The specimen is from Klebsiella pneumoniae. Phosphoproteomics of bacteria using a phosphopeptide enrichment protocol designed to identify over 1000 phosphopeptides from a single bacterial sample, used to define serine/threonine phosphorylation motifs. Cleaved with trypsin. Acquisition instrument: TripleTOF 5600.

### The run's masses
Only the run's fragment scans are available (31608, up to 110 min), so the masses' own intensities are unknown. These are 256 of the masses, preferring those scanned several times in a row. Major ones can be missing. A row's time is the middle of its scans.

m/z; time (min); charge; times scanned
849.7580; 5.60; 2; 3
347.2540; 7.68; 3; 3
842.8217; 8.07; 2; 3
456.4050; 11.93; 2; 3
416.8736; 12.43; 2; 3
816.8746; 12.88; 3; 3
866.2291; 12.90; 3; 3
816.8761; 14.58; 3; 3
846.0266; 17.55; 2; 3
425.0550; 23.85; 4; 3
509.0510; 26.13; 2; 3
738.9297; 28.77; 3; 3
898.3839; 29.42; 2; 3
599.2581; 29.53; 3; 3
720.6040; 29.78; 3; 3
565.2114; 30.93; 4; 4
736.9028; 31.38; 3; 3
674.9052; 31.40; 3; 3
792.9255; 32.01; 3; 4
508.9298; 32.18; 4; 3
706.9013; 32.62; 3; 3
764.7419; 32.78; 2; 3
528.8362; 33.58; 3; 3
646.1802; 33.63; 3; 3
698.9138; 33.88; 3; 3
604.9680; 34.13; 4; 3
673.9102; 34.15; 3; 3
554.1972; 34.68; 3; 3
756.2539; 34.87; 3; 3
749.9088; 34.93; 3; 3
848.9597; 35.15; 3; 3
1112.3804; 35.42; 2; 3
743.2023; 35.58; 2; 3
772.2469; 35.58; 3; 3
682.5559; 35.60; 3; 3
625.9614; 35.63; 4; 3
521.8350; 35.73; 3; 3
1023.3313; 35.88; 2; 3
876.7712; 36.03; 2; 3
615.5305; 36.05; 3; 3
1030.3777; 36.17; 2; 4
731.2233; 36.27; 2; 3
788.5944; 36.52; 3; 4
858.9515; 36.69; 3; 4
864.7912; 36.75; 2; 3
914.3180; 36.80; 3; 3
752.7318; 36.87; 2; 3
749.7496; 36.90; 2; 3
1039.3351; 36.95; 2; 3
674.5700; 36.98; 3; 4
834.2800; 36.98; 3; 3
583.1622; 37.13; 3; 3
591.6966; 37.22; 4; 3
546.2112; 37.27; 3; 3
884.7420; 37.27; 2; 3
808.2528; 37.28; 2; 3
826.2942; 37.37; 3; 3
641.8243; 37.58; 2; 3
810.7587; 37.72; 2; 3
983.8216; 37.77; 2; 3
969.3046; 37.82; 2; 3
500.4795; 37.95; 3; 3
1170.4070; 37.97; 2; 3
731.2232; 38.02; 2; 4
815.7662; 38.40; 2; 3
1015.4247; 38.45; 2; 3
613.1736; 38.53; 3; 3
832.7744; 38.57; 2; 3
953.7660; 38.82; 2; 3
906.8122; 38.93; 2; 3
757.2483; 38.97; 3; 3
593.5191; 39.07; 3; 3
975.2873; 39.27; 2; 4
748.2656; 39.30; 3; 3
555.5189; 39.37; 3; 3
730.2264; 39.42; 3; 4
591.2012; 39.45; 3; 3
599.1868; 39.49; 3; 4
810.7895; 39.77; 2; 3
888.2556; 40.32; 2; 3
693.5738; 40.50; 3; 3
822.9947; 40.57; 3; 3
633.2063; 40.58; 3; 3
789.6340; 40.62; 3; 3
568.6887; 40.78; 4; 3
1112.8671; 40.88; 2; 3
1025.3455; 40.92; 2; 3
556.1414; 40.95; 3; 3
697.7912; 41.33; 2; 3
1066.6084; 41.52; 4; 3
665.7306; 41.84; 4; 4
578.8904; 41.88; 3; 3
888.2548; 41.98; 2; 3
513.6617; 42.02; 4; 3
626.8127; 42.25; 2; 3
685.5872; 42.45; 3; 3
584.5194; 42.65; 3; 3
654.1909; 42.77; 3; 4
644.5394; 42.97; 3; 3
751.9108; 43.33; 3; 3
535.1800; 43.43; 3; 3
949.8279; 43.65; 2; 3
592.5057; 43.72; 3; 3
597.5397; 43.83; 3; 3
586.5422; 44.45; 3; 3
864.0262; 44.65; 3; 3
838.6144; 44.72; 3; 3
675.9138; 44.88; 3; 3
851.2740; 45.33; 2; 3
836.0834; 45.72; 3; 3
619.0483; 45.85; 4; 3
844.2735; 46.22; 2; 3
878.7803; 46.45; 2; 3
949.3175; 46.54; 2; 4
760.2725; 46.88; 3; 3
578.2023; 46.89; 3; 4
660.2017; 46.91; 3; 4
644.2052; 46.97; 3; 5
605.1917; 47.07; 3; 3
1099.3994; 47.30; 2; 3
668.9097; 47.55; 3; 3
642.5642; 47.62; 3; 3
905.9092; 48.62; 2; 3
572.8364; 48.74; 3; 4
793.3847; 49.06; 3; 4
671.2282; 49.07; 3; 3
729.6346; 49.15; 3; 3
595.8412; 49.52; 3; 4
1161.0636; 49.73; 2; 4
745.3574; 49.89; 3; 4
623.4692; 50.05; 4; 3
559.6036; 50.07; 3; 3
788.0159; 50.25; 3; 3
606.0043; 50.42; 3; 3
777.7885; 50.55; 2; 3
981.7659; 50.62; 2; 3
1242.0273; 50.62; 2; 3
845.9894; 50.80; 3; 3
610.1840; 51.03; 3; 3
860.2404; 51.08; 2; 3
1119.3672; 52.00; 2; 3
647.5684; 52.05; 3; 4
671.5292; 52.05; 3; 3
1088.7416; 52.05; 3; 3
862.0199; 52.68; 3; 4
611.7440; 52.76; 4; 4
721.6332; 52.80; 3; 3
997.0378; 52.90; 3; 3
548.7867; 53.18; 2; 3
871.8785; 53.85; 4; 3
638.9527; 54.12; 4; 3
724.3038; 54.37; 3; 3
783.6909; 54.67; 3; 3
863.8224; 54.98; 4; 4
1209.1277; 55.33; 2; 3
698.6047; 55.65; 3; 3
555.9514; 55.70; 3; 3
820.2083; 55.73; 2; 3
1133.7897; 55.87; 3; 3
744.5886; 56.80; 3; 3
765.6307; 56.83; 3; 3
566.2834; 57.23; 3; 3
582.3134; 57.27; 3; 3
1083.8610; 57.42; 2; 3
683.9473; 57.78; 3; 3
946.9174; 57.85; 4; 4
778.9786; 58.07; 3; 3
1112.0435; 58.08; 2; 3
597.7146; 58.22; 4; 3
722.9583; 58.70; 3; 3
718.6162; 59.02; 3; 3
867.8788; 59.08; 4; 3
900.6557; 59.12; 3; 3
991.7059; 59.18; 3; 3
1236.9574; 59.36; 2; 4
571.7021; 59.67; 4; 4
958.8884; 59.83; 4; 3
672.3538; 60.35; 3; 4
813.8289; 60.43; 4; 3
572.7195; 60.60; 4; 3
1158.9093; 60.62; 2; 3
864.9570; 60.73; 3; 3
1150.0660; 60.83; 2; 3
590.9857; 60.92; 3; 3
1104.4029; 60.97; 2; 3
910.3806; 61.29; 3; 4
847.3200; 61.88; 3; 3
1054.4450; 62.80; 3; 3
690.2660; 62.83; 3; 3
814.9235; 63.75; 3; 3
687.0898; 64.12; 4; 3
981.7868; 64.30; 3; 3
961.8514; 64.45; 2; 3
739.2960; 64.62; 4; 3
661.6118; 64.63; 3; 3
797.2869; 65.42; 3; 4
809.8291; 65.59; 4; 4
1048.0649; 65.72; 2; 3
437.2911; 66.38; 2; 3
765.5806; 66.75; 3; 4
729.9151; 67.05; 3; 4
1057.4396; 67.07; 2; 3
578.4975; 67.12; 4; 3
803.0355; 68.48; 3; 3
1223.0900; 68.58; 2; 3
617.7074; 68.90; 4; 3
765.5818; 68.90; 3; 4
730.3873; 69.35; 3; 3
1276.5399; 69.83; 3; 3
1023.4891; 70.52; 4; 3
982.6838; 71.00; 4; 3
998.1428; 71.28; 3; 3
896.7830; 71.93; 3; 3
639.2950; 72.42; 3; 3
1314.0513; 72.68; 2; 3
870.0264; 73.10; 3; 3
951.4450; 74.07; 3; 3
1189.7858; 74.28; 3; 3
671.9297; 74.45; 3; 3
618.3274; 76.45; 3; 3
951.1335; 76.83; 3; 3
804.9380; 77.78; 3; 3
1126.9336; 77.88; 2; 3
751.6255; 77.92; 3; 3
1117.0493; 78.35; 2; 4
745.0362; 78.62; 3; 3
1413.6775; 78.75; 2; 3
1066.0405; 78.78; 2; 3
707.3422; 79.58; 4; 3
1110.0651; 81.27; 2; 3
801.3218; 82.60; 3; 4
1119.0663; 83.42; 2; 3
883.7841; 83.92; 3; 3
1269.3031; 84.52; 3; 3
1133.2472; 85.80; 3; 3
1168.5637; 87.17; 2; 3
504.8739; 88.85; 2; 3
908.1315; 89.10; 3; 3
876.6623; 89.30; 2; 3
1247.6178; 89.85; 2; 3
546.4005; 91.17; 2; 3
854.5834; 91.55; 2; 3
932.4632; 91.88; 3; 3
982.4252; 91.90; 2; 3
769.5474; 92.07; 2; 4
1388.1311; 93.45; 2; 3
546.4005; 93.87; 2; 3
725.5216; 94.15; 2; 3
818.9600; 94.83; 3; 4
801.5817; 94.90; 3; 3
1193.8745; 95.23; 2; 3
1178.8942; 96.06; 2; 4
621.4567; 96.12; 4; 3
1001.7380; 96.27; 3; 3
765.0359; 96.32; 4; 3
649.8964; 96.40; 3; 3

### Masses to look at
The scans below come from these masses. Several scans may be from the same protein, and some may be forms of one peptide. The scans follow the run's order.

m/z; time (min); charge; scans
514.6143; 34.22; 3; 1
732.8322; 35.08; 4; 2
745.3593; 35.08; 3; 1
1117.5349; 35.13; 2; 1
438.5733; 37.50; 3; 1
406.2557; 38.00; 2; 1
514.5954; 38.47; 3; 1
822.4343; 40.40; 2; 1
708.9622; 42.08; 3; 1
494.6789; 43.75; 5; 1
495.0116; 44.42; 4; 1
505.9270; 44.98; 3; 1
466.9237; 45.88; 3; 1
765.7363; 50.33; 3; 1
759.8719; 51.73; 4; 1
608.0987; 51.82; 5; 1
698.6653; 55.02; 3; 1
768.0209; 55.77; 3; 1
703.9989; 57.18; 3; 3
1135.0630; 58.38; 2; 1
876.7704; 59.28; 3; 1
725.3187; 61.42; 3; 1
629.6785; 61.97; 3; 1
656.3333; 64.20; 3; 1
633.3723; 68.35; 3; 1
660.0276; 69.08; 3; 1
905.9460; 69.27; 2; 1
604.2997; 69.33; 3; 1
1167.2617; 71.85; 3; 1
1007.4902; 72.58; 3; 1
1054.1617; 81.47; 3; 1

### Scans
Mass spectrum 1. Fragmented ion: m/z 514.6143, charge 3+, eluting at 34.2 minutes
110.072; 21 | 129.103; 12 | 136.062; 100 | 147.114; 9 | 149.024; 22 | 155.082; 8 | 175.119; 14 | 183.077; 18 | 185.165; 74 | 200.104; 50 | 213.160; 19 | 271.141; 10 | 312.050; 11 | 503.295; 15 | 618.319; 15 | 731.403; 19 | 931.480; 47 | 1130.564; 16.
What each peak is: {"147.114": "y1", "503.295": "y4", "618.319": "y5", "731.403": "y6", "931.480": "y8", "1130.564": "y10", "213.160": "b2", "129.103": "y1-H2O", "185.165": "a2", "200.104": "int(AQ)", "271.141": "int(AQA)"}
Candidate sequences:
- IVAQAQAEIDAERK 0.99
From: ATP synthase subunit b (atpF, A6TG40)

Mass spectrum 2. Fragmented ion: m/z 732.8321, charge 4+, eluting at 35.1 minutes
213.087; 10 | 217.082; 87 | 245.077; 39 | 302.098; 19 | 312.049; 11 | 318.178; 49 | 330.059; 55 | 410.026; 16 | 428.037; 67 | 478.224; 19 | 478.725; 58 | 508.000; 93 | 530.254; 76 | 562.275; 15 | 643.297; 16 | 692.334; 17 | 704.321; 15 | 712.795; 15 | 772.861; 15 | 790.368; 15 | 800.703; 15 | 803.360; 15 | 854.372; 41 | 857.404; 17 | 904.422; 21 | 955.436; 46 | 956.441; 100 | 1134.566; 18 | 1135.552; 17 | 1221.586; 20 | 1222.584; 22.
What each peak is: {"318.178": "y3", "530.254": "y5", "1134.566": "y10", "1221.586": "y11", "857.404": "y23^3", "245.077": "b2", "302.098": "b3", "854.372": "b16^2", "772.861": "y14-H2O^2", "217.082": "a2", "1222.584": "y11+i"}
Candidate sequences:
- DEGGPGHRPQYGDGFHSAYVRDPDGNK 0.90
From: Lactoylglutathione lyase (NCTC13635_07375, A0A3S4GVM9)

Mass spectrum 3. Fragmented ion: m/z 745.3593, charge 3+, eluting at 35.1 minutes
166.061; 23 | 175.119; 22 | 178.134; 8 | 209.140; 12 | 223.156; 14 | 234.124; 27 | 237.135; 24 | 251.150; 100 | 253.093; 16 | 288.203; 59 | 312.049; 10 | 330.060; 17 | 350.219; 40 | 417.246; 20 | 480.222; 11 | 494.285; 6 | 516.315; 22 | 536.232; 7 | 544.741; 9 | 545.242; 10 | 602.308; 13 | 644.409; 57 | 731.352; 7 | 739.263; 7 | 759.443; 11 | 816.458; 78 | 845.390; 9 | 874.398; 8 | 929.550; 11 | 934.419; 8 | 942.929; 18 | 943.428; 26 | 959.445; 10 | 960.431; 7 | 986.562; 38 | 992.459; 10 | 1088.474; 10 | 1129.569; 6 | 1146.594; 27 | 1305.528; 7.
What each peak is: {"175.119": "y1", "288.203": "y2", "417.246": "y3", "516.315": "y4", "644.409": "y5", "759.443": "y6", "816.458": "y7", "929.550": "y8", "986.562": "y9", "1146.594": "y10", "874.398": "y15^2", "942.929": "y16^2", "992.459": "y17^2", "251.150": "b2", "350.219": "b3", "602.308": "b5", "731.352": "b6", "845.390": "b7", "480.222": "b8^2", "1088.474": "b9", "544.741": "b9^2", "1305.528": "b11", "1129.569": "y10-NH3", "934.419": "y16-NH3^2", "536.232": "b9-NH3^2", "223.156": "a2", "209.140": "int(HV-CO)", "237.135": "int(HV)", "253.093": "int(HD)", "545.242": "b9^2+i", "943.428": "y16^2+i"}
Candidate sequences:
- LHVHDENNEC[Carbamidomethyl]GIGDKVEIR 0.99
From: Small ribosomal subunit protein uS17 (rpsQ, A6TEW3)

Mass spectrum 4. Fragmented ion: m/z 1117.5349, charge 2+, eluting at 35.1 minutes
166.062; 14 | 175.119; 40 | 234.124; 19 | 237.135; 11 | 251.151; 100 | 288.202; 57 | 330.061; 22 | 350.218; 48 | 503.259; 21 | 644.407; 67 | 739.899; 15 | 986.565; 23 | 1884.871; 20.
The same neutral mass as scan 3, in a different charge state and at about the same time. Shared peaks include scan 3's b2, b3, y1, y2, y5 and y9.
What each peak is: {"175.119": "y1", "288.202": "y2", "644.407": "y5", "986.565": "y9", "1884.871": "y16", "251.151": "b2", "350.218": "b3", "237.135": "int(HV)"}
Candidate sequences:
- LHVHDENNEC[Carbamidomethyl]GIGDKVEIR 0.90
From: Small ribosomal subunit protein uS17 (rpsQ, A6TEW3)

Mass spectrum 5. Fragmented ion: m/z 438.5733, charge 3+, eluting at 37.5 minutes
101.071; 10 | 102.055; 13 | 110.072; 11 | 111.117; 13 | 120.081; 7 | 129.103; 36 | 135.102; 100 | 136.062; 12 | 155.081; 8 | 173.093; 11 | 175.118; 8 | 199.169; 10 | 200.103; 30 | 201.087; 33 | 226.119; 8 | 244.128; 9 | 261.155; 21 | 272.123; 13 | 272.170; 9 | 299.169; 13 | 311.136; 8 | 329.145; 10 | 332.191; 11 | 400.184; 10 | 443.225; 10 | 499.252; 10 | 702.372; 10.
What each peak is: {"261.155": "y2", "332.191": "y3", "702.372": "y6", "201.087": "b2", "272.123": "b3", "400.184": "b4", "499.252": "b5", "129.103": "y1-H2O", "443.225": "y4-NH3", "173.093": "a2", "244.128": "a3", "299.169": "int(AQV)", "311.136": "int(EAQ-H2O)", "329.145": "int(EAQ)", "101.071": "imm(Q)", "102.055": "imm(E)"}
Candidate sequences:
- AEAQVIIEQANK 0.99
From: ATP synthase subunit b (atpF, A6TG40)

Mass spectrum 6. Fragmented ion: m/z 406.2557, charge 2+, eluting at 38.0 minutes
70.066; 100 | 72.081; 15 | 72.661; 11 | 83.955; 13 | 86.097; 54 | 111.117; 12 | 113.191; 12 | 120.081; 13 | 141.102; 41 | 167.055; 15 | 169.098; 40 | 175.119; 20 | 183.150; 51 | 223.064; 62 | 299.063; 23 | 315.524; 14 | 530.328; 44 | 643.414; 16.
What each peak is: {"530.328": "y6", "643.414": "y7", "169.098": "b2", "141.102": "a2", "70.066": "imm(P)", "86.097": "imm(L/I)"}
Candidate sequences:
- APLAAAIGK 0.90
From: Replication initiation protein (CP554_27435, A0AAX1BKC3)

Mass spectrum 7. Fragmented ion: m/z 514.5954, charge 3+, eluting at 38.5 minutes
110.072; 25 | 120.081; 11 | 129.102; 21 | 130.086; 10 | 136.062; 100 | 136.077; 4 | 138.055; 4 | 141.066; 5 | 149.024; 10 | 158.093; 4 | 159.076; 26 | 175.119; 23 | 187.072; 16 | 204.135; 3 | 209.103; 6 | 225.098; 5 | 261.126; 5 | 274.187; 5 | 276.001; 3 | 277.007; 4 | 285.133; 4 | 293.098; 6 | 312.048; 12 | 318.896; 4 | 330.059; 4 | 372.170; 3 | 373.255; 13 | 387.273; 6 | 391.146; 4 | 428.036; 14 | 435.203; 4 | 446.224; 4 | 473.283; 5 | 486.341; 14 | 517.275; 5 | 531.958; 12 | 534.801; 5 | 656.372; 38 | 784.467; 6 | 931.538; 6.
What each peak is: {"175.119": "y1", "387.273": "y3", "656.372": "y6", "784.467": "y7", "931.538": "y8", "534.801": "y9^2", "187.072": "b2", "158.093": "y1-NH3", "159.076": "a2", "110.072": "imm(H)", "120.081": "imm(F)"}
Candidate sequences:
- DAAESHFKPGDVLR 0.99
From: N(4)-acetylcytidine amidohydrolase (KPN78578_32640, A6TDQ4)

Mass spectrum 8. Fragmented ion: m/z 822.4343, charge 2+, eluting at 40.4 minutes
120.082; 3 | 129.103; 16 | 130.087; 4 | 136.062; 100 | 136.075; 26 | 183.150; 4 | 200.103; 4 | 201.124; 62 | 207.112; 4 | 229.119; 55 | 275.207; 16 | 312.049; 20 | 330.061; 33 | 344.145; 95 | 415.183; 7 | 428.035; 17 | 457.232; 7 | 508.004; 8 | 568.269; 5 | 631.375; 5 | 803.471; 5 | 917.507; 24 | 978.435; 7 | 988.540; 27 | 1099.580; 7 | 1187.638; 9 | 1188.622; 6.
What each peak is: {"275.207": "y2", "631.375": "y5", "803.471": "y7", "917.507": "y8", "988.540": "y9", "1187.638": "y11", "229.119": "b2", "344.145": "b3", "457.232": "b4", "129.103": "y1-H2O", "130.087": "y1-NH3", "1099.580": "y10-NH3", "201.124": "a2", "200.103": "int(AQ)"}
Candidate sequences:
- DLDLAQANATDQLKK 0.99
From: ATP synthase subunit b (atpF, A6TG40)

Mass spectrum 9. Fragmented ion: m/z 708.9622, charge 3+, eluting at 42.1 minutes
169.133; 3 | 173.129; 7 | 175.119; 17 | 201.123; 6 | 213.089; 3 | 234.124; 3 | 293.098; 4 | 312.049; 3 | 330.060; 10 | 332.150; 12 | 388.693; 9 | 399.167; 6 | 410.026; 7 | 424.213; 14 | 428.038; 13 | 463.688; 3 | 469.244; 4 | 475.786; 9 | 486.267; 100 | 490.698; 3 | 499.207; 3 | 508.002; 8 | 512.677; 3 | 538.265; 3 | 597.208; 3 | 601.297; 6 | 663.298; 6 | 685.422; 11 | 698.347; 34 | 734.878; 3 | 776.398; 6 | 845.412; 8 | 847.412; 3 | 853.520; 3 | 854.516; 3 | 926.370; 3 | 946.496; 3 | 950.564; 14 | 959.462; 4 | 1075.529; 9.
What each peak is: {"175.119": "y1", "486.267": "y4", "601.297": "y5", "698.347": "y6", "845.412": "y7", "959.462": "y8", "201.123": "b2", "512.677": "b8^2", "469.244": "y4-NH3", "399.167": "b7-H3PO4^2", "926.370": "b8-H3PO4", "463.688": "b8-H3PO4^2", "499.207": "b9-H3PO4^2", "173.129": "a2", "213.089": "int(PD)"}
Candidate sequences:
- TVS[Phospho]HM[Oxidation]QDEAANFPDPVDR 0.90
- T[Phospho]VSHM[Oxidation]QDEAANFPDPVDR 0.05
These differ only in where the modification sits.
From: RNA polymerase-binding transcription factor DksA (dksA, A0A377TLM7)

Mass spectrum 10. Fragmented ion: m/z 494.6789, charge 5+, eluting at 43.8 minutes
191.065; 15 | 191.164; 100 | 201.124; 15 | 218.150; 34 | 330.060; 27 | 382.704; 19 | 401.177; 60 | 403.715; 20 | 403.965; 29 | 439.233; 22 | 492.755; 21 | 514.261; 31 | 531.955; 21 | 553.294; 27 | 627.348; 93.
What each peak is: {"218.150": "y2", "401.177": "b3", "514.261": "b4", "627.348": "b5", "382.704": "b6^2", "439.233": "b12^3", "201.124": "y2-NH3"}
Candidate sequences:
- REDLLHGGAHKTNQVLGQALLAK 0.90
From: Tryptophan synthase beta chain (trpB, A6T7W6)

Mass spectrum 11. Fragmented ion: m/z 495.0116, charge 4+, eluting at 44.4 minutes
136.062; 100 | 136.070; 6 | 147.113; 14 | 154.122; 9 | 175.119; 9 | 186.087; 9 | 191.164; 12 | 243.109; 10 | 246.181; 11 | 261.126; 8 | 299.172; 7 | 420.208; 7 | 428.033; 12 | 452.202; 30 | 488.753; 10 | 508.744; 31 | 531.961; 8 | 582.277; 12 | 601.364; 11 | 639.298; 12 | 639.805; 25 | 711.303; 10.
What each peak is: {"147.113": "y1", "246.181": "y2", "601.364": "y6", "452.202": "b8^2", "508.744": "b9^2", "582.277": "b10^2", "639.298": "b11^2", "243.109": "int(NAG)"}
Candidate sequences:
- KPGM[Oxidation]DRSDLFNVNAGIVK 0.90
From: Malate dehydrogenase (mdh, A6TEQ3)

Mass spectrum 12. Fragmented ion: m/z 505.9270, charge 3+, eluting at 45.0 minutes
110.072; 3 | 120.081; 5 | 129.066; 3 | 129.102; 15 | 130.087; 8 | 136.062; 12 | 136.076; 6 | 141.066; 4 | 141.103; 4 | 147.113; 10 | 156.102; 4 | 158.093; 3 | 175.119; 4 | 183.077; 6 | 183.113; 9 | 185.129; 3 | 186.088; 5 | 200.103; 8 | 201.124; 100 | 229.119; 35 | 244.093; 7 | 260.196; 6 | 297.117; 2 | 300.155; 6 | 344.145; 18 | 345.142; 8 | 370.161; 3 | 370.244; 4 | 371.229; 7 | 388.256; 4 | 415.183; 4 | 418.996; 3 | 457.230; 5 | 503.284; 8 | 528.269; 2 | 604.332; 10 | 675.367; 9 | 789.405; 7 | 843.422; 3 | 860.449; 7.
Against scan 8, the neutral mass is about 128.09 Da lighter. The peaks in common include that scan's b2, b3 and b4. Shifted by that mass: scan 8's y2 to 147.113 (y1 here), y5 to 503.284 (y4 here), y7 to 675.367 (y6 here), y8 to 789.405 (y7 here), y9 to 860.449 (y8 here).
What each peak is: {"147.113": "y1", "260.196": "y2", "388.256": "y3", "503.284": "y4", "604.332": "y5", "675.367": "y6", "789.405": "y7", "860.449": "y8", "229.119": "b2", "344.145": "b3", "457.230": "b4", "528.269": "b5", "129.102": "y1-H2O", "130.087": "y1-NH3", "370.244": "y3-H2O", "371.229": "y3-NH3", "843.422": "y8-NH3", "201.124": "a2", "158.093": "int(AN-CO)", "185.129": "int(LA)", "186.088": "int(AN)", "200.103": "int(AQ)", "244.093": "int(DQ)", "300.155": "int(DLA)", "345.142": "int(TDQ)"}
Candidate sequences:
- DLDLAQANATDQLK 0.99
From: ATP synthase subunit b (atpF, A6TG40)

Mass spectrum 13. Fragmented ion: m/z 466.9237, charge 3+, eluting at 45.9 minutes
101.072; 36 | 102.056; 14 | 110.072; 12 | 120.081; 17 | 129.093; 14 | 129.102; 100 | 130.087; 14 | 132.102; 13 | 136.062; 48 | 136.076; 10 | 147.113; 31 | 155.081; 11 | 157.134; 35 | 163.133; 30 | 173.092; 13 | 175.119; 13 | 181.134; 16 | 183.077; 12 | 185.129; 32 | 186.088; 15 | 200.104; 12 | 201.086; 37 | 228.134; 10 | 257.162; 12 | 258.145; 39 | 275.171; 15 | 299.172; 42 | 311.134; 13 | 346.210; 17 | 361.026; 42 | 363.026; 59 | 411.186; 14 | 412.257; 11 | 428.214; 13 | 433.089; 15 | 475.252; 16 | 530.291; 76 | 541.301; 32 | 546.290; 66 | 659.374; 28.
What each peak is: {"147.113": "y1", "275.171": "y2", "346.210": "y3", "475.252": "y4", "546.290": "y5", "659.374": "y6", "185.129": "b2", "299.172": "b3", "412.257": "b4", "541.301": "b5", "129.102": "y1-H2O", "130.087": "y1-NH3", "257.162": "y2-H2O", "258.145": "y2-NH3", "157.134": "a2", "428.214": "int(ANLE)", "101.072": "imm(Q)", "102.056": "imm(E)"}
Candidate sequences:
- IANLEAQLAEAQK 0.99
From: Protein GrpE (grpE, A0A0W8ABD7)

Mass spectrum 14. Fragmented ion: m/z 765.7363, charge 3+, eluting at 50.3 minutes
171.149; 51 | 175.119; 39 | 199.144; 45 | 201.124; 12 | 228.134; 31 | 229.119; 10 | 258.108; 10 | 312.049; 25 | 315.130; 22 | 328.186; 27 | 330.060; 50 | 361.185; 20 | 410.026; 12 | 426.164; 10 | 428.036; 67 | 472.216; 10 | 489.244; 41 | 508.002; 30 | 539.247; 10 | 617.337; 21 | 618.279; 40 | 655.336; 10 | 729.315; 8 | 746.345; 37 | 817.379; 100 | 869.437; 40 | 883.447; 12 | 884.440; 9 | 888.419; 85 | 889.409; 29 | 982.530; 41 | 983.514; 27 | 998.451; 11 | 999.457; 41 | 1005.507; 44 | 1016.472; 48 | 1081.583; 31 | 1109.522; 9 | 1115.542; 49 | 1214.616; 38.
What each peak is: {"175.119": "y1", "361.185": "y3", "489.244": "y4", "618.279": "y5", "746.345": "y6", "817.379": "y7", "888.419": "y8", "1016.472": "y9", "1115.542": "y10", "1214.616": "y11", "199.144": "b2", "328.186": "b3", "869.437": "b8", "982.530": "b9", "1081.583": "b10", "472.216": "y4-NH3", "729.315": "y6-NH3", "998.451": "y9-H2O", "999.457": "y9-NH3", "171.149": "a2", "201.124": "int(VE-CO)", "228.134": "int(VQ)", "229.119": "int(VE)", "258.108": "int(EQ)", "315.130": "int(QGE)"}
Candidate sequences:
- VVEVQGEQLVVVQAAQEQGER 0.99
From: Uncharacterized protein (B5L96_27580, W9BD58)

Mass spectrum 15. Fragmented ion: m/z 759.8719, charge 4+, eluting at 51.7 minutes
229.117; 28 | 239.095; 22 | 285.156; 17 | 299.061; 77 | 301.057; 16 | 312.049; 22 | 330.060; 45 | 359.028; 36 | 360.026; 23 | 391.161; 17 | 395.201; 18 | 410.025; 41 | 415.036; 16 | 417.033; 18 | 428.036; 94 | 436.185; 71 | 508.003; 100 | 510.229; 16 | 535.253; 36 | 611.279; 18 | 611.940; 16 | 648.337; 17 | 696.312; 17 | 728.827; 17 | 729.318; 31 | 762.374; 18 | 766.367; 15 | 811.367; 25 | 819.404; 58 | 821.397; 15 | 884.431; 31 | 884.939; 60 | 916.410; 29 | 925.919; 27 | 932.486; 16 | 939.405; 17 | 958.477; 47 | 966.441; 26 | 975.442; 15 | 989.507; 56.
What each peak is: {"436.185": "y3", "535.253": "y4", "648.337": "y5", "762.374": "y6", "819.404": "y7", "932.486": "y8", "989.507": "y9", "229.117": "b2", "916.410": "b16-H2O^2", "285.156": "int(LGN)", "391.161": "int(FQD)"}
Candidate sequences:
- EVFQDLNHHGVYHSGEVVGLGNLVC[Carbamidomethyl]EK 0.90
From: Protein of uncharacterized function (DUF1451) (NCTC9645_03756, A0A2X3DFL9)

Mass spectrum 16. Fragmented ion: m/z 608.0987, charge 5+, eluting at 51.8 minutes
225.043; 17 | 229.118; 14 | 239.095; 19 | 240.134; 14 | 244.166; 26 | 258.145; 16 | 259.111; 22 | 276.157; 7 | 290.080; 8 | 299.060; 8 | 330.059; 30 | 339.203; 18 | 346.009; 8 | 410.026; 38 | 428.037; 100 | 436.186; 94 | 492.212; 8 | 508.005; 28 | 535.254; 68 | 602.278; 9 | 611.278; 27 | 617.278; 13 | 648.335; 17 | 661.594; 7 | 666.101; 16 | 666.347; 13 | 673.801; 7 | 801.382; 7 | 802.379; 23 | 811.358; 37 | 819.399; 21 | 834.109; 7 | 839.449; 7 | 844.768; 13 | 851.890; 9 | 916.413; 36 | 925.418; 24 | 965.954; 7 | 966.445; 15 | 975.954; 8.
The same neutral mass as scan 15, in a different charge state and at about the same time. The peaks in common include that scan's b2, y3, y4, y5 and y7.
What each peak is: {"276.157": "y2", "436.186": "y3", "535.254": "y4", "648.335": "y5", "819.399": "y7", "229.118": "b2", "925.418": "b16^2", "617.278": "b16^3", "258.145": "y2-H2O", "801.382": "y7-H2O", "802.379": "y7-NH3", "966.445": "b8-NH3", "851.890": "b15-H2O^2", "916.413": "b16-H2O^2", "965.954": "b17-H2O^2", "290.080": "int(C[Carbamidomethyl]E)"}
Candidate sequences:
- EVFQDLNHHGVYHSGEVVGLGNLVC[Carbamidomethyl]EK 0.90
From: Protein of uncharacterized function (DUF1451) (NCTC9645_03756, A0A2X3DFL9)

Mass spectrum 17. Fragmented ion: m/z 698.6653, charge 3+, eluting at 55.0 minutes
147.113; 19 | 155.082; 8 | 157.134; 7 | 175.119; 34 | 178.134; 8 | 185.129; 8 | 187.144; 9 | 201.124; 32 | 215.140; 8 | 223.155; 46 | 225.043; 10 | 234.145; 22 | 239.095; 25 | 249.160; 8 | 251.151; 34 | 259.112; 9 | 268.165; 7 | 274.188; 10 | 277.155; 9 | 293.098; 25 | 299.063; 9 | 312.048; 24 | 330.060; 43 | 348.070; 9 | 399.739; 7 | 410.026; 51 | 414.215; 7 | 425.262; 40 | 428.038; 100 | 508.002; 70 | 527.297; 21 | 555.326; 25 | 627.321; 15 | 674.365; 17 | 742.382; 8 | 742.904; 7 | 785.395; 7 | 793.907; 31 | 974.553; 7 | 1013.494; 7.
What each peak is: {"147.113": "y1", "234.145": "y2", "251.151": "b2", "414.215": "b3", "527.297": "b4", "674.365": "b5", "215.140": "y4-NH3^2", "223.155": "a2"}
Candidate sequences:
- HIYLFC[Carbamidomethyl]S[Phospho]AGMSTSLLVSK 0.40
- HIYLFC[Carbamidomethyl]SAGMS[Phospho]TSLLVSK 0.30
- HIYLFC[Carbamidomethyl]SAGMST[Phospho]SLLVSK 0.10
- HIYLFC[Carbamidomethyl]SAGMSTS[Phospho]LLVSK 0.10
These differ only in where the modification sits.
From: PTS system N,N'-diacetylchitobiose-specific EIIB component (IE978_22435, A0A927E0G4)

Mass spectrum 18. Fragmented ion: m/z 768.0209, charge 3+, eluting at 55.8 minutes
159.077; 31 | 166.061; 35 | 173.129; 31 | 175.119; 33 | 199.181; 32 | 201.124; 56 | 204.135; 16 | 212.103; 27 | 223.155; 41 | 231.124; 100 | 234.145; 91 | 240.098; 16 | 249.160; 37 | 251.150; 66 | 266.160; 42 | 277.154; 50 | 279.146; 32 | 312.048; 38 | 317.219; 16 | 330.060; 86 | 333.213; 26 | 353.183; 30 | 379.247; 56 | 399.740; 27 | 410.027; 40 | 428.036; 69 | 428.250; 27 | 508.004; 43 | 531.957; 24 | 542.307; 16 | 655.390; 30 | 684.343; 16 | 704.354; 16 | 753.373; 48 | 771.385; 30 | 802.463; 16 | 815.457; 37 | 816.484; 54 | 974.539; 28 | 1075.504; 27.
What each peak is: {"234.145": "y2", "333.213": "y3", "266.160": "b2", "379.247": "b3", "542.307": "b4", "655.390": "b5", "802.463": "b6", "816.484": "y8-H3PO4"}
Candidate sequences:
- KHIYLFC[Carbamidomethyl]S[Phospho]AGMS[Phospho]TSLLVSK 0.35
- KHIYLFC[Carbamidomethyl]S[Phospho]AGMST[Phospho]SLLVSK 0.25
- KHIYLFC[Carbamidomethyl]S[Phospho]AGMSTS[Phospho]LLVSK 0.20
These differ only in where the modification sits.
From: PTS system N,N'-diacetylchitobiose-specific EIIB component (IE978_22435, A0A927E0G4), if the peptide is right

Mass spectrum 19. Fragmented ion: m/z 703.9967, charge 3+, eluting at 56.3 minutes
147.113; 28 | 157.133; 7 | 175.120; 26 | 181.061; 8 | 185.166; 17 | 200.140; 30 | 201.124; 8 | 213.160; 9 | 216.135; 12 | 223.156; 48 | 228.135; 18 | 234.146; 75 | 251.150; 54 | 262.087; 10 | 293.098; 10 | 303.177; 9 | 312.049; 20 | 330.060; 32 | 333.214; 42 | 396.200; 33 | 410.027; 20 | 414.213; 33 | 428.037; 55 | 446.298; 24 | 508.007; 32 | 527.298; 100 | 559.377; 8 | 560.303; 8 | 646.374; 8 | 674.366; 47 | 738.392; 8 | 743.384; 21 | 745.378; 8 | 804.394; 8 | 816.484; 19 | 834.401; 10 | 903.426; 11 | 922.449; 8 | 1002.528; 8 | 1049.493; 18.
What each peak is: {"147.113": "y1", "234.146": "y2", "333.214": "y3", "446.298": "y4", "559.377": "y5", "251.150": "b2", "414.213": "b3", "527.298": "b4", "674.366": "b5", "834.401": "b6", "1049.493": "b9", "216.135": "y2-H2O", "816.484": "y8-H3PO4", "396.200": "b3-H2O", "903.426": "b7-H2O", "223.156": "a2", "646.374": "a5", "185.166": "int(LV-CO)", "201.124": "int(SL)", "213.160": "int(LV)"}
Candidate sequences:
- HIYLFC[Carbamidomethyl]SAGM[Oxidation]S[Phospho]TSLLVSK 0.50
- HIYLFC[Carbamidomethyl]SAGM[Oxidation]ST[Phospho]SLLVSK 0.30
- HIYLFC[Carbamidomethyl]SAGM[Oxidation]STS[Phospho]LLVSK 0.20
These differ only in where the modification sits.
From: PTS system N,N'-diacetylchitobiose-specific EIIB component (IE978_22435, A0A927E0G4)

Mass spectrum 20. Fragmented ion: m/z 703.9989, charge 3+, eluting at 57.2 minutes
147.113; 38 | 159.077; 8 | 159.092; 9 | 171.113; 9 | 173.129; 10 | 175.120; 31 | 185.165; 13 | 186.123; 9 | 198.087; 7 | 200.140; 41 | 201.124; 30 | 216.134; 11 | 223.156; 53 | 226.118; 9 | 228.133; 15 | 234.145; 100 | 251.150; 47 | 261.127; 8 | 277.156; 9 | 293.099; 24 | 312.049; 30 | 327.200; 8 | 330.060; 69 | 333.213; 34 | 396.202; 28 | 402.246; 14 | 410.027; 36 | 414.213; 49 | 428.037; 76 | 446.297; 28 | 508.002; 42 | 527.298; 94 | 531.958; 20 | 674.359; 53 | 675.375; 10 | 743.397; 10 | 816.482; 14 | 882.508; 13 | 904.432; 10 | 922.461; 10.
What each peak is: {"147.113": "y1", "234.145": "y2", "333.213": "y3", "446.297": "y4", "251.150": "b2", "414.213": "b3", "527.298": "b4", "674.359": "b5", "216.134": "y2-H2O", "816.482": "y8-H3PO4", "396.202": "b3-H2O", "223.156": "a2", "159.077": "int(SA)", "173.129": "int(SL-CO)", "201.124": "int(SL)", "277.156": "int(IY)"}
Candidate sequences:
- HIYLFC[Carbamidomethyl]SAGM[Oxidation]S[Phospho]TSLLVSK 0.35
- HIYLFC[Carbamidomethyl]S[Phospho]AGM[Oxidation]STSLLVSK 0.25
- HIYLFC[Carbamidomethyl]SAGM[Oxidation]ST[Phospho]SLLVSK 0.20
- HIYLFC[Carbamidomethyl]SAGM[Oxidation]STS[Phospho]LLVSK 0.15
These differ only in where the modification sits.
From: PTS system N,N'-diacetylchitobiose-specific EIIB component (IE978_22435, A0A927E0G4)

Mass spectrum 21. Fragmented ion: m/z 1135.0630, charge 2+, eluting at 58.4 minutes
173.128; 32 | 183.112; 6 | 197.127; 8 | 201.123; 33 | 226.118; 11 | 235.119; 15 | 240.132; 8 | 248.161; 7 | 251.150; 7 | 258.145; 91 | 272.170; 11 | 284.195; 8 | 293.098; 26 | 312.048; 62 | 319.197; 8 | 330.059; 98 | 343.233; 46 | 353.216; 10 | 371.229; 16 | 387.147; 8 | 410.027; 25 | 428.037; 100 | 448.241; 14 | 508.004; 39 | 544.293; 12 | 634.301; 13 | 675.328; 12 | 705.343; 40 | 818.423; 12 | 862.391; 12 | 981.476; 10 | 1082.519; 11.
What each peak is: {"248.161": "y2", "319.197": "y3", "448.241": "y4", "634.301": "y6", "705.343": "y7", "818.423": "y8", "981.476": "y9", "201.123": "b2", "258.145": "b3", "371.229": "b4", "183.112": "b2-H2O", "240.132": "b3-H2O", "353.216": "b4-H2O", "173.128": "a2", "343.233": "a4", "284.195": "int(LGL)"}
Candidate sequences:
- SLGLITADSDDVTYIAADEATK 0.99
From: Ethanolamine utilization microcompartment protein EutL (eutL, A0A927HSG9)

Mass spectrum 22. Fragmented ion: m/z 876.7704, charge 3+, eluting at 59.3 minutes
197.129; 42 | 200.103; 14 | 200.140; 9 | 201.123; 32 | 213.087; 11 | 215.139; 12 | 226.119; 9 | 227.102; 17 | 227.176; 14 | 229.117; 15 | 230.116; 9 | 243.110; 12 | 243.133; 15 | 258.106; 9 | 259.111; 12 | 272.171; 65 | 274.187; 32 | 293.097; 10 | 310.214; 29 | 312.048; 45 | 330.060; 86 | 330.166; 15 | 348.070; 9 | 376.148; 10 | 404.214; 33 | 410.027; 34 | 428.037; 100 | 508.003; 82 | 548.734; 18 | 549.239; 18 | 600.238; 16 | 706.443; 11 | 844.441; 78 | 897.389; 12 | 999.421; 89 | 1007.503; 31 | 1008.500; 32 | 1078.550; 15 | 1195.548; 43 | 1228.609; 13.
What each peak is: {"404.214": "y4", "844.441": "y8", "1007.503": "y9", "1078.550": "y10", "200.103": "b2", "999.421": "b8", "548.734": "b9^2", "1195.548": "b10", "258.106": "int(AGE)", "310.214": "int(PVI)", "549.239": "b9^2+i", "1008.500": "y9+i"}
Candidate sequences:
- AQAEKY[Phospho]EVPVIIEAYPETLAGEK 0.90
From: PTS system N,N'-diacetylchitobiose-specific EIIB component (IE978_22435, A0A927E0G4)

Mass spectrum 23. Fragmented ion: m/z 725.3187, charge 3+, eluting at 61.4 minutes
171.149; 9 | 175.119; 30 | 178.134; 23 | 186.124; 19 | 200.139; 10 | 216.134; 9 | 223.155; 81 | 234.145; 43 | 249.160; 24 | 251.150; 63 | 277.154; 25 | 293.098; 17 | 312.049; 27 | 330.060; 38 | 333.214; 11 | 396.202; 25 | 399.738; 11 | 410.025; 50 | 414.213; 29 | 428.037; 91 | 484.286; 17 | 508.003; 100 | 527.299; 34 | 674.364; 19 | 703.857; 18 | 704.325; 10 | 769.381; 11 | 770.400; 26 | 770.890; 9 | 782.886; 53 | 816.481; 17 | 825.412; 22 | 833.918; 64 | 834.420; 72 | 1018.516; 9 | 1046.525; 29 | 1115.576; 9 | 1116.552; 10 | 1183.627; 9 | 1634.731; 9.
What each peak is: {"234.145": "y2", "333.214": "y3", "251.150": "b2", "414.213": "b3", "527.299": "b4", "674.364": "b5", "216.134": "y2-H2O", "816.481": "y8-H3PO4", "396.202": "b3-H2O", "223.155": "a2"}
Candidate sequences:
- HIYLFC[Carbamidomethyl]S[Phospho]AGMS[Phospho]TSLLVSK 0.40
- HIYLFC[Carbamidomethyl]S[Phospho]AGMST[Phospho]SLLVSK 0.25
- HIYLFC[Carbamidomethyl]S[Phospho]AGMSTS[Phospho]LLVSK 0.25
These differ only in where the modification sits.
From: PTS system N,N'-diacetylchitobiose-specific EIIB component (IE978_22435, A0A927E0G4)

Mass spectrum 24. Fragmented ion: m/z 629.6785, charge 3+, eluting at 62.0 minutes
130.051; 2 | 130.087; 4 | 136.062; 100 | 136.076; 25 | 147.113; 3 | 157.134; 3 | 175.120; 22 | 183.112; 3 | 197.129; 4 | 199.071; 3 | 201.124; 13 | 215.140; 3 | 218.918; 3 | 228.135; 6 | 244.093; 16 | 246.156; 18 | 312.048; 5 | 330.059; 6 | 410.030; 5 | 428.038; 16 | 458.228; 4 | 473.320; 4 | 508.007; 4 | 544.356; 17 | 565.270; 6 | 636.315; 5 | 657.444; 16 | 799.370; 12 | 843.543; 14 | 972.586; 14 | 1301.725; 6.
What each peak is: {"175.120": "y1", "473.320": "y4", "544.356": "y5", "657.444": "y6", "843.543": "y8", "972.586": "y9", "244.093": "b3", "458.228": "b5"}
Candidate sequences:
- AGDLTQSEIESVIAAVKR 0.99
From: Protein of uncharacterized function (DUF1451) (NCTC9645_03756, A0A2X3DFL9)

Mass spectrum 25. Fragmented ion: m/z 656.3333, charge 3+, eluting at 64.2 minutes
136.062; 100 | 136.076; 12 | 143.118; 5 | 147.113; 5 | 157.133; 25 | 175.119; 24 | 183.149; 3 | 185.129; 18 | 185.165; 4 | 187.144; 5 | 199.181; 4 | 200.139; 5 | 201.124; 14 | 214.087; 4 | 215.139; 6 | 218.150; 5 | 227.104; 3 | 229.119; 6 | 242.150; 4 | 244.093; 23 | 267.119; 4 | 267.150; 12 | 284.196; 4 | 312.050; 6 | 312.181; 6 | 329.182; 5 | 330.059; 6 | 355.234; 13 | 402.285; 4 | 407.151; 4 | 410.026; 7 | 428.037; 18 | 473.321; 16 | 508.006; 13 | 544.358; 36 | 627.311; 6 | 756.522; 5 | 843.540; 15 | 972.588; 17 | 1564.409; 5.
Compared with scan 24, this peptide measures about 79.96 Da heavier. Shared peaks include that scan's b3, y1, y4, y5, y8 and y9.
What each peak is: {"175.119": "y1", "402.285": "y3", "473.321": "y4", "544.358": "y5", "756.522": "y7", "843.540": "y8", "972.588": "y9", "244.093": "b3", "242.150": "int(AAV)", "284.196": "int(VIA)", "355.234": "int(VIAA)"}
Candidate sequences:
- AGDLTQS[Phospho]EIESVIAAVKR 0.55
- AGDLT[Phospho]QSEIESVIAAVKR 0.35
These differ only in where the modification sits.
From: Protein of uncharacterized function (DUF1451) (NCTC9645_03756, A0A2X3DFL9)

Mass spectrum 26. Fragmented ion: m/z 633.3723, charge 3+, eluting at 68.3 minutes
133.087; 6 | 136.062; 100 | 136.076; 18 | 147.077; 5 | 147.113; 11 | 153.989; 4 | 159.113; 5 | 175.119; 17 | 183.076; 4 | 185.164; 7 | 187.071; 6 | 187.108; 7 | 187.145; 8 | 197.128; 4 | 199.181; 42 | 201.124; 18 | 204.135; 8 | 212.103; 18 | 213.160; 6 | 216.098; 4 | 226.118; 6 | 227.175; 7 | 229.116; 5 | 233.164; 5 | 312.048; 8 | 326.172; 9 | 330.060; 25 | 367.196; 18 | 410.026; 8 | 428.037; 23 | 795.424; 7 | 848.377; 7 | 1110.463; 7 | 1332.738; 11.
What each peak is: {"147.113": "y1", "204.135": "y2", "367.196": "y3", "795.424": "y7", "1332.738": "y12", "227.175": "b2", "187.108": "y2-NH3", "199.181": "a2", "326.172": "int(PVE)", "136.076": "imm(Y)"}
Candidate sequences:
- LLPNKPVEVIDSLLYGK 0.90
From: PTS system N,N'-diacetylchitobiose-specific EIIB component (IE978_22435, A0A927E0G4)

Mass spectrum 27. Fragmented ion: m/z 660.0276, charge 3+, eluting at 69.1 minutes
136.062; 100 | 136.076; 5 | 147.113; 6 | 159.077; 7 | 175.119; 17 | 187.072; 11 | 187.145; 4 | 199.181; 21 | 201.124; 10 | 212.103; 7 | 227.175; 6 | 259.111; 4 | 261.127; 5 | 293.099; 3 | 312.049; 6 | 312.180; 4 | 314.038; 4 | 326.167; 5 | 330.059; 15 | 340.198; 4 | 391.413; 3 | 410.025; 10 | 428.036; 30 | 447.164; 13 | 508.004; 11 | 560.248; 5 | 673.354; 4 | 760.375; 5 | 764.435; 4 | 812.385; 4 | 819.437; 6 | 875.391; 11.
Relative to scan 26, the neutral mass is about 79.97 Da heavier. Recurring here: that scan's b2 and y1. Moved by the same mass: that scan's y3 to 447.164, y7 to 875.391.
What each peak is: {"147.113": "y1", "447.164": "y3", "560.248": "y4", "875.391": "y7", "227.175": "b2", "199.181": "a2", "340.198": "int(PNK)", "136.076": "imm(Y)"}
Candidate sequences:
- LLPNKPVEVIDSLLY[Phospho]GK 0.90
From: PTS system N,N'-diacetylchitobiose-specific EIIB component (IE978_22435, A0A927E0G4)

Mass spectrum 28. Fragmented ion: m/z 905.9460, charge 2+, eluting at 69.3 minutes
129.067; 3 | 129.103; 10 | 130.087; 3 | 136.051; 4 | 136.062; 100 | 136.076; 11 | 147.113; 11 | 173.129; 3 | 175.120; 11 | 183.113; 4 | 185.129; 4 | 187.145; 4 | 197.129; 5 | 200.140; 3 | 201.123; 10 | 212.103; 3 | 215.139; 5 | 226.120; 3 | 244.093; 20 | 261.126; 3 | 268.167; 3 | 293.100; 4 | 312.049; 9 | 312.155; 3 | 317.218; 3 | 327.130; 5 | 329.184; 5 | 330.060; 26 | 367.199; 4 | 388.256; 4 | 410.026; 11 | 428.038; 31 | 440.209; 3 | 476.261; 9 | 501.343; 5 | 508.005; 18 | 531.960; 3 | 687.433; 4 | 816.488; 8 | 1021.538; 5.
What each peak is: {"147.113": "y1", "317.218": "y3", "388.256": "y4", "501.343": "y5", "687.433": "y7", "816.488": "y8", "129.067": "b2", "244.093": "b3", "129.103": "y1-H2O", "130.087": "y1-NH3", "440.209": "b5-H2O"}
Candidate sequences:
- AGDLTQS[Phospho]EIESVIAAVK 0.65
- AGDLT[Phospho]QSEIESVIAAVK 0.30
These differ only in where the modification sits.
From: Protein of uncharacterized function (DUF1451) (NCTC9645_03756, A0A2X3DFL9)

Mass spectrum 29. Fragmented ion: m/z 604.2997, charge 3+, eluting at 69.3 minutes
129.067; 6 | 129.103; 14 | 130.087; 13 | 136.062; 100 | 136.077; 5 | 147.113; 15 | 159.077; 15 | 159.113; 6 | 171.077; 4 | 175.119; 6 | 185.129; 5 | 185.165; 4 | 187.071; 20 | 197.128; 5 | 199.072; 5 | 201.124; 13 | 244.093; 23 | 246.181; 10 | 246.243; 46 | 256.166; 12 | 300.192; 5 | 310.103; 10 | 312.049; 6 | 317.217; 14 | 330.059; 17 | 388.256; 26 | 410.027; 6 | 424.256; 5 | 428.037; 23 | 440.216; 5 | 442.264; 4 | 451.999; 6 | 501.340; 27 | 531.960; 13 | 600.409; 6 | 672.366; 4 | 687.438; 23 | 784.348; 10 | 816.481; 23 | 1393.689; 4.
What each peak is: {"147.113": "y1", "246.181": "y2", "317.217": "y3", "159.113": "y3^2", "388.256": "y4", "501.340": "y5", "600.409": "y6", "687.438": "y7", "816.481": "y8", "129.067": "b2", "244.093": "b3", "129.103": "y1-H2O", "130.087": "y1-NH3", "300.192": "y3-NH3", "440.216": "b5-H2O", "784.348": "b8-H3PO4", "256.166": "int(IAA)"}
Candidate sequences:
- AGDLTQS[Phospho]EIESVIAAVK 0.65
- AGDLT[Phospho]QSEIESVIAAVK 0.35
These differ only in where the modification sits.
From: Protein of uncharacterized function (DUF1451) (NCTC9645_03756, A0A2X3DFL9)

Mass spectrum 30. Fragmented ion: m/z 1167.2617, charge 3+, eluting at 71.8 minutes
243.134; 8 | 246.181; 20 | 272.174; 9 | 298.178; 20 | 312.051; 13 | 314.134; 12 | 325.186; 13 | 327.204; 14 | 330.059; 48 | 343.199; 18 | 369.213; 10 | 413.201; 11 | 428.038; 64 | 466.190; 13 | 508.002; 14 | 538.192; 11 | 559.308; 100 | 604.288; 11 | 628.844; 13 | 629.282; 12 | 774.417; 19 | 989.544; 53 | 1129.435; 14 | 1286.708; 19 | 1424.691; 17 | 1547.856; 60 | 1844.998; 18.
What each peak is: {"246.181": "y2", "559.308": "y5", "1547.856": "y15", "774.417": "y15^2", "1844.998": "y18", "343.199": "b3", "325.186": "b3-H2O", "298.178": "int(LPS)", "314.134": "int(PTD)", "327.204": "int(GVAV)", "369.213": "int(APVT)", "413.201": "int(PTDV)"}
Candidate sequences:
- TQLPSGSELSLY[Phospho]DIAPVTPGVAVDLSHIPTDVK 0.20
- TQLPSGSELS[Phospho]LYDIAPVTPGVAVDLSHIPTDVK 0.10
- TQLPSGS[Phospho]ELSLYDIAPVTPGVAVDLSHIPTDVK 0.10
- TQLPS[Phospho]GSELSLYDIAPVTPGVAVDLSHIPTDVK 0.05
These differ only in where the modification sits.
From: Malate dehydrogenase (mdh, A6TEQ3), if the peptide is right

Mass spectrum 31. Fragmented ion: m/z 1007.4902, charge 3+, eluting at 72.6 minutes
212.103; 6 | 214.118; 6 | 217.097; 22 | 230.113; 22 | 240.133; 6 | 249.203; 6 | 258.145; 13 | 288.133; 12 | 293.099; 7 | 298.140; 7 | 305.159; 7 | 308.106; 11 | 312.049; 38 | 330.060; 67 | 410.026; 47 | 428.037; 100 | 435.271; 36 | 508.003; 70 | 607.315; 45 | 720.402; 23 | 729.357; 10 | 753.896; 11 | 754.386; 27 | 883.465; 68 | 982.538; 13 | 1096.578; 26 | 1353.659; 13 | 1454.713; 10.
What each peak is: {"435.271": "y3", "607.315": "y5", "720.402": "y6", "883.465": "y7", "982.538": "y8", "1096.578": "y9", "1353.659": "y11", "1454.713": "y12", "308.106": "b2", "305.159": "y2-NH3", "240.133": "int(APA)"}
Candidate sequences:
- FC[Carbamidomethyl]APAFGENLSTTGLTEQNVYIGDIFR 0.90
From: 6-N-hydroxylaminopurine resistance protein (yiiM, A0A332UA11)

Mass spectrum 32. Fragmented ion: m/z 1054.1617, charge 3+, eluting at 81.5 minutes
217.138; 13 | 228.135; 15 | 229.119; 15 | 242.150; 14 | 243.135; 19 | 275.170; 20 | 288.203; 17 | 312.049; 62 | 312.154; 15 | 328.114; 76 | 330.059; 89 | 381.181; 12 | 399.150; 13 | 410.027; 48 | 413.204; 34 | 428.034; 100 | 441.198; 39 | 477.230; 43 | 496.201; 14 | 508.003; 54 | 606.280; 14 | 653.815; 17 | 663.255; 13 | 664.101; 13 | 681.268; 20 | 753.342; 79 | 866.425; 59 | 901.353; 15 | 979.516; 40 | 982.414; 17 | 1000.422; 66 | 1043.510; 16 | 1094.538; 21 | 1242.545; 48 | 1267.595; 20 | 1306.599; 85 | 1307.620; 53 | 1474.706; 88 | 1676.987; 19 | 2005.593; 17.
What each peak is: {"275.170": "y3", "477.230": "y5", "606.280": "y6", "753.342": "y7", "866.425": "y8", "979.516": "y9", "1094.538": "y10", "653.815": "y12^2", "1474.706": "y14", "681.268": "b7", "901.353": "b9", "1000.422": "b10", "1242.545": "b12", "663.255": "b7-H2O", "982.414": "b10-H2O", "229.119": "int(DL)", "243.135": "int(LE)", "328.114": "int(PDD)", "399.150": "int(APDD)", "441.198": "int(PDDL)", "496.201": "int(PAPDD)"}
Candidate sequences:
- TSGC[Carbamidomethyl]AGFGYVLEMIAEPAPDDLLFESDGAK 0.90
From: Iron binding protein SufA for iron-sulfur cluster assembly (sufA, A0A2X3CGT2)

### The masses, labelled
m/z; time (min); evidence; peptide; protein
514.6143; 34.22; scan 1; IVAQAQAEIDAERK; atpF
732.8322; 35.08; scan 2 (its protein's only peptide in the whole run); DEGGPGHRPQYGDGFHSAYVRDPDGNK; Lactoylglutathione lyase (A0A3S4GVM9) (rests on one peptide)
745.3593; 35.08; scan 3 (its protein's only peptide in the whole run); LHVHDENNEC[Carbamidomethyl]GIGDKVEIR; rpsQ (rests on one peptide)
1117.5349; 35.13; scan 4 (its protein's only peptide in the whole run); LHVHDENNEC[Carbamidomethyl]GIGDKVEIR; rpsQ (rests on one peptide)
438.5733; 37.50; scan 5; AEAQVIIEQANK; atpF
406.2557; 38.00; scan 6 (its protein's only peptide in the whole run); APLAAAIGK; Replication initiation protein (A0AAX1BKC3) (rests on one peptide)
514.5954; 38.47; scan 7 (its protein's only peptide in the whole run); DAAESHFKPGDVLR; KPN78578_32640 (rests on one peptide)
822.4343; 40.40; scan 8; DLDLAQANATDQLKK; atpF
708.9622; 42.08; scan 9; TVS[Phospho]HM[Oxidation]QDEAANFPDPVDR (site uncertain); dksA
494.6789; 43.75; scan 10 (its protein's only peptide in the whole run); REDLLHGGAHKTNQVLGQALLAK; trpB (rests on one peptide)
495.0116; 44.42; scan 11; KPGM[Oxidation]DRSDLFNVNAGIVK; mdh
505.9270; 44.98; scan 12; DLDLAQANATDQLK; atpF
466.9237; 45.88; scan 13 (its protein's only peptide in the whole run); IANLEAQLAEAQK; grpE (rests on one peptide)
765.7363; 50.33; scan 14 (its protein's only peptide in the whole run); VVEVQGEQLVVVQAAQEQGER; Uncharacterized protein (W9BD58) (rests on one peptide)
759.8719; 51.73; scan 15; EVFQDLNHHGVYHSGEVVGLGNLVC[Carbamidomethyl]EK; Protein of uncharacterized function (DUF1451) (A0A2X3DFL9)
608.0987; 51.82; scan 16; EVFQDLNHHGVYHSGEVVGLGNLVC[Carbamidomethyl]EK; Protein of uncharacterized function (DUF1451) (A0A2X3DFL9)
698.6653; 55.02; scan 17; HIYLFC[Carbamidomethyl]S[Phospho]AGMSTSLLVSK (site uncertain); PTS system N,N'-diacetylchitobiose-specific EIIB component (A0A927E0G4)
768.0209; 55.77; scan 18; KHIYLFC[Carbamidomethyl]S[Phospho]AGMS[Phospho]TSLLVSK (only a guess); PTS system N,N'-diacetylchitobiose-specific EIIB component (A0A927E0G4), if the peptide is right
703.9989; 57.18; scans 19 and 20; HIYLFC[Carbamidomethyl]SAGM[Oxidation]S[Phospho]TSLLVSK (site uncertain); PTS system N,N'-diacetylchitobiose-specific EIIB component (A0A927E0G4)
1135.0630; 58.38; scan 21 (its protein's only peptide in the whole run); SLGLITADSDDVTYIAADEATK; eutL (rests on one peptide)
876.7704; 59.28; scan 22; AQAEKY[Phospho]EVPVIIEAYPETLAGEK; PTS system N,N'-diacetylchitobiose-specific EIIB component (A0A927E0G4)
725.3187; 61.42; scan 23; HIYLFC[Carbamidomethyl]S[Phospho]AGMS[Phospho]TSLLVSK (site uncertain); PTS system N,N'-diacetylchitobiose-specific EIIB component (A0A927E0G4)
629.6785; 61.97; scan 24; AGDLTQSEIESVIAAVKR; Protein of uncharacterized function (DUF1451) (A0A2X3DFL9)
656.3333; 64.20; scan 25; AGDLTQS[Phospho]EIESVIAAVKR (site uncertain); Protein of uncharacterized function (DUF1451) (A0A2X3DFL9)
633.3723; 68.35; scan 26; LLPNKPVEVIDSLLYGK; PTS system N,N'-diacetylchitobiose-specific EIIB component (A0A927E0G4)
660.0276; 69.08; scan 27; LLPNKPVEVIDSLLY[Phospho]GK; PTS system N,N'-diacetylchitobiose-specific EIIB component (A0A927E0G4)
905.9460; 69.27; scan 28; AGDLTQS[Phospho]EIESVIAAVK (site uncertain); Protein of uncharacterized function (DUF1451) (A0A2X3DFL9)
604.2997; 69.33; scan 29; AGDLTQS[Phospho]EIESVIAAVK (site uncertain); Protein of uncharacterized function (DUF1451) (A0A2X3DFL9)
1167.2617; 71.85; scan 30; TQLPSGSELSLY[Phospho]DIAPVTPGVAVDLSHIPTDVK (only a guess); mdh, if the peptide is right
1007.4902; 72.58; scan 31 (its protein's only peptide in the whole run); FC[Carbamidomethyl]APAFGENLSTTGLTEQNVYIGDIFR; yiiM (rests on one peptide)
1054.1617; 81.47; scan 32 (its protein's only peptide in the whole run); TSGC[Carbamidomethyl]AGFGYVLEMIAEPAPDDLLFESDGAK; sufA (rests on one peptide)

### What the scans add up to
- Scans 1, 5, 8 and 12: 4 peptides of ATP synthase subunit b (atpF, A6TG40). These scans cover residues 51-65, 68-79 and 99-112 of its 154 residues.
- Scans 15, 16, 24, 25, 28 and 29: 3 peptides of Protein of uncharacterized function (DUF1451) (NCTC9645_03756, A0A2X3DFL9). These scans cover residues 41-58 and 104-130 of its 182 residues.
- Scans 17, 19, 20, 22, 23, 26 and 27: 3 peptides of PTS system N,N'-diacetylchitobiose-specific EIIB component (IE978_22435, A0A927E0G4). These scans cover residues 5-22, 25-47 and 70-86 of its 121 residues. Scan 18 may belong here too.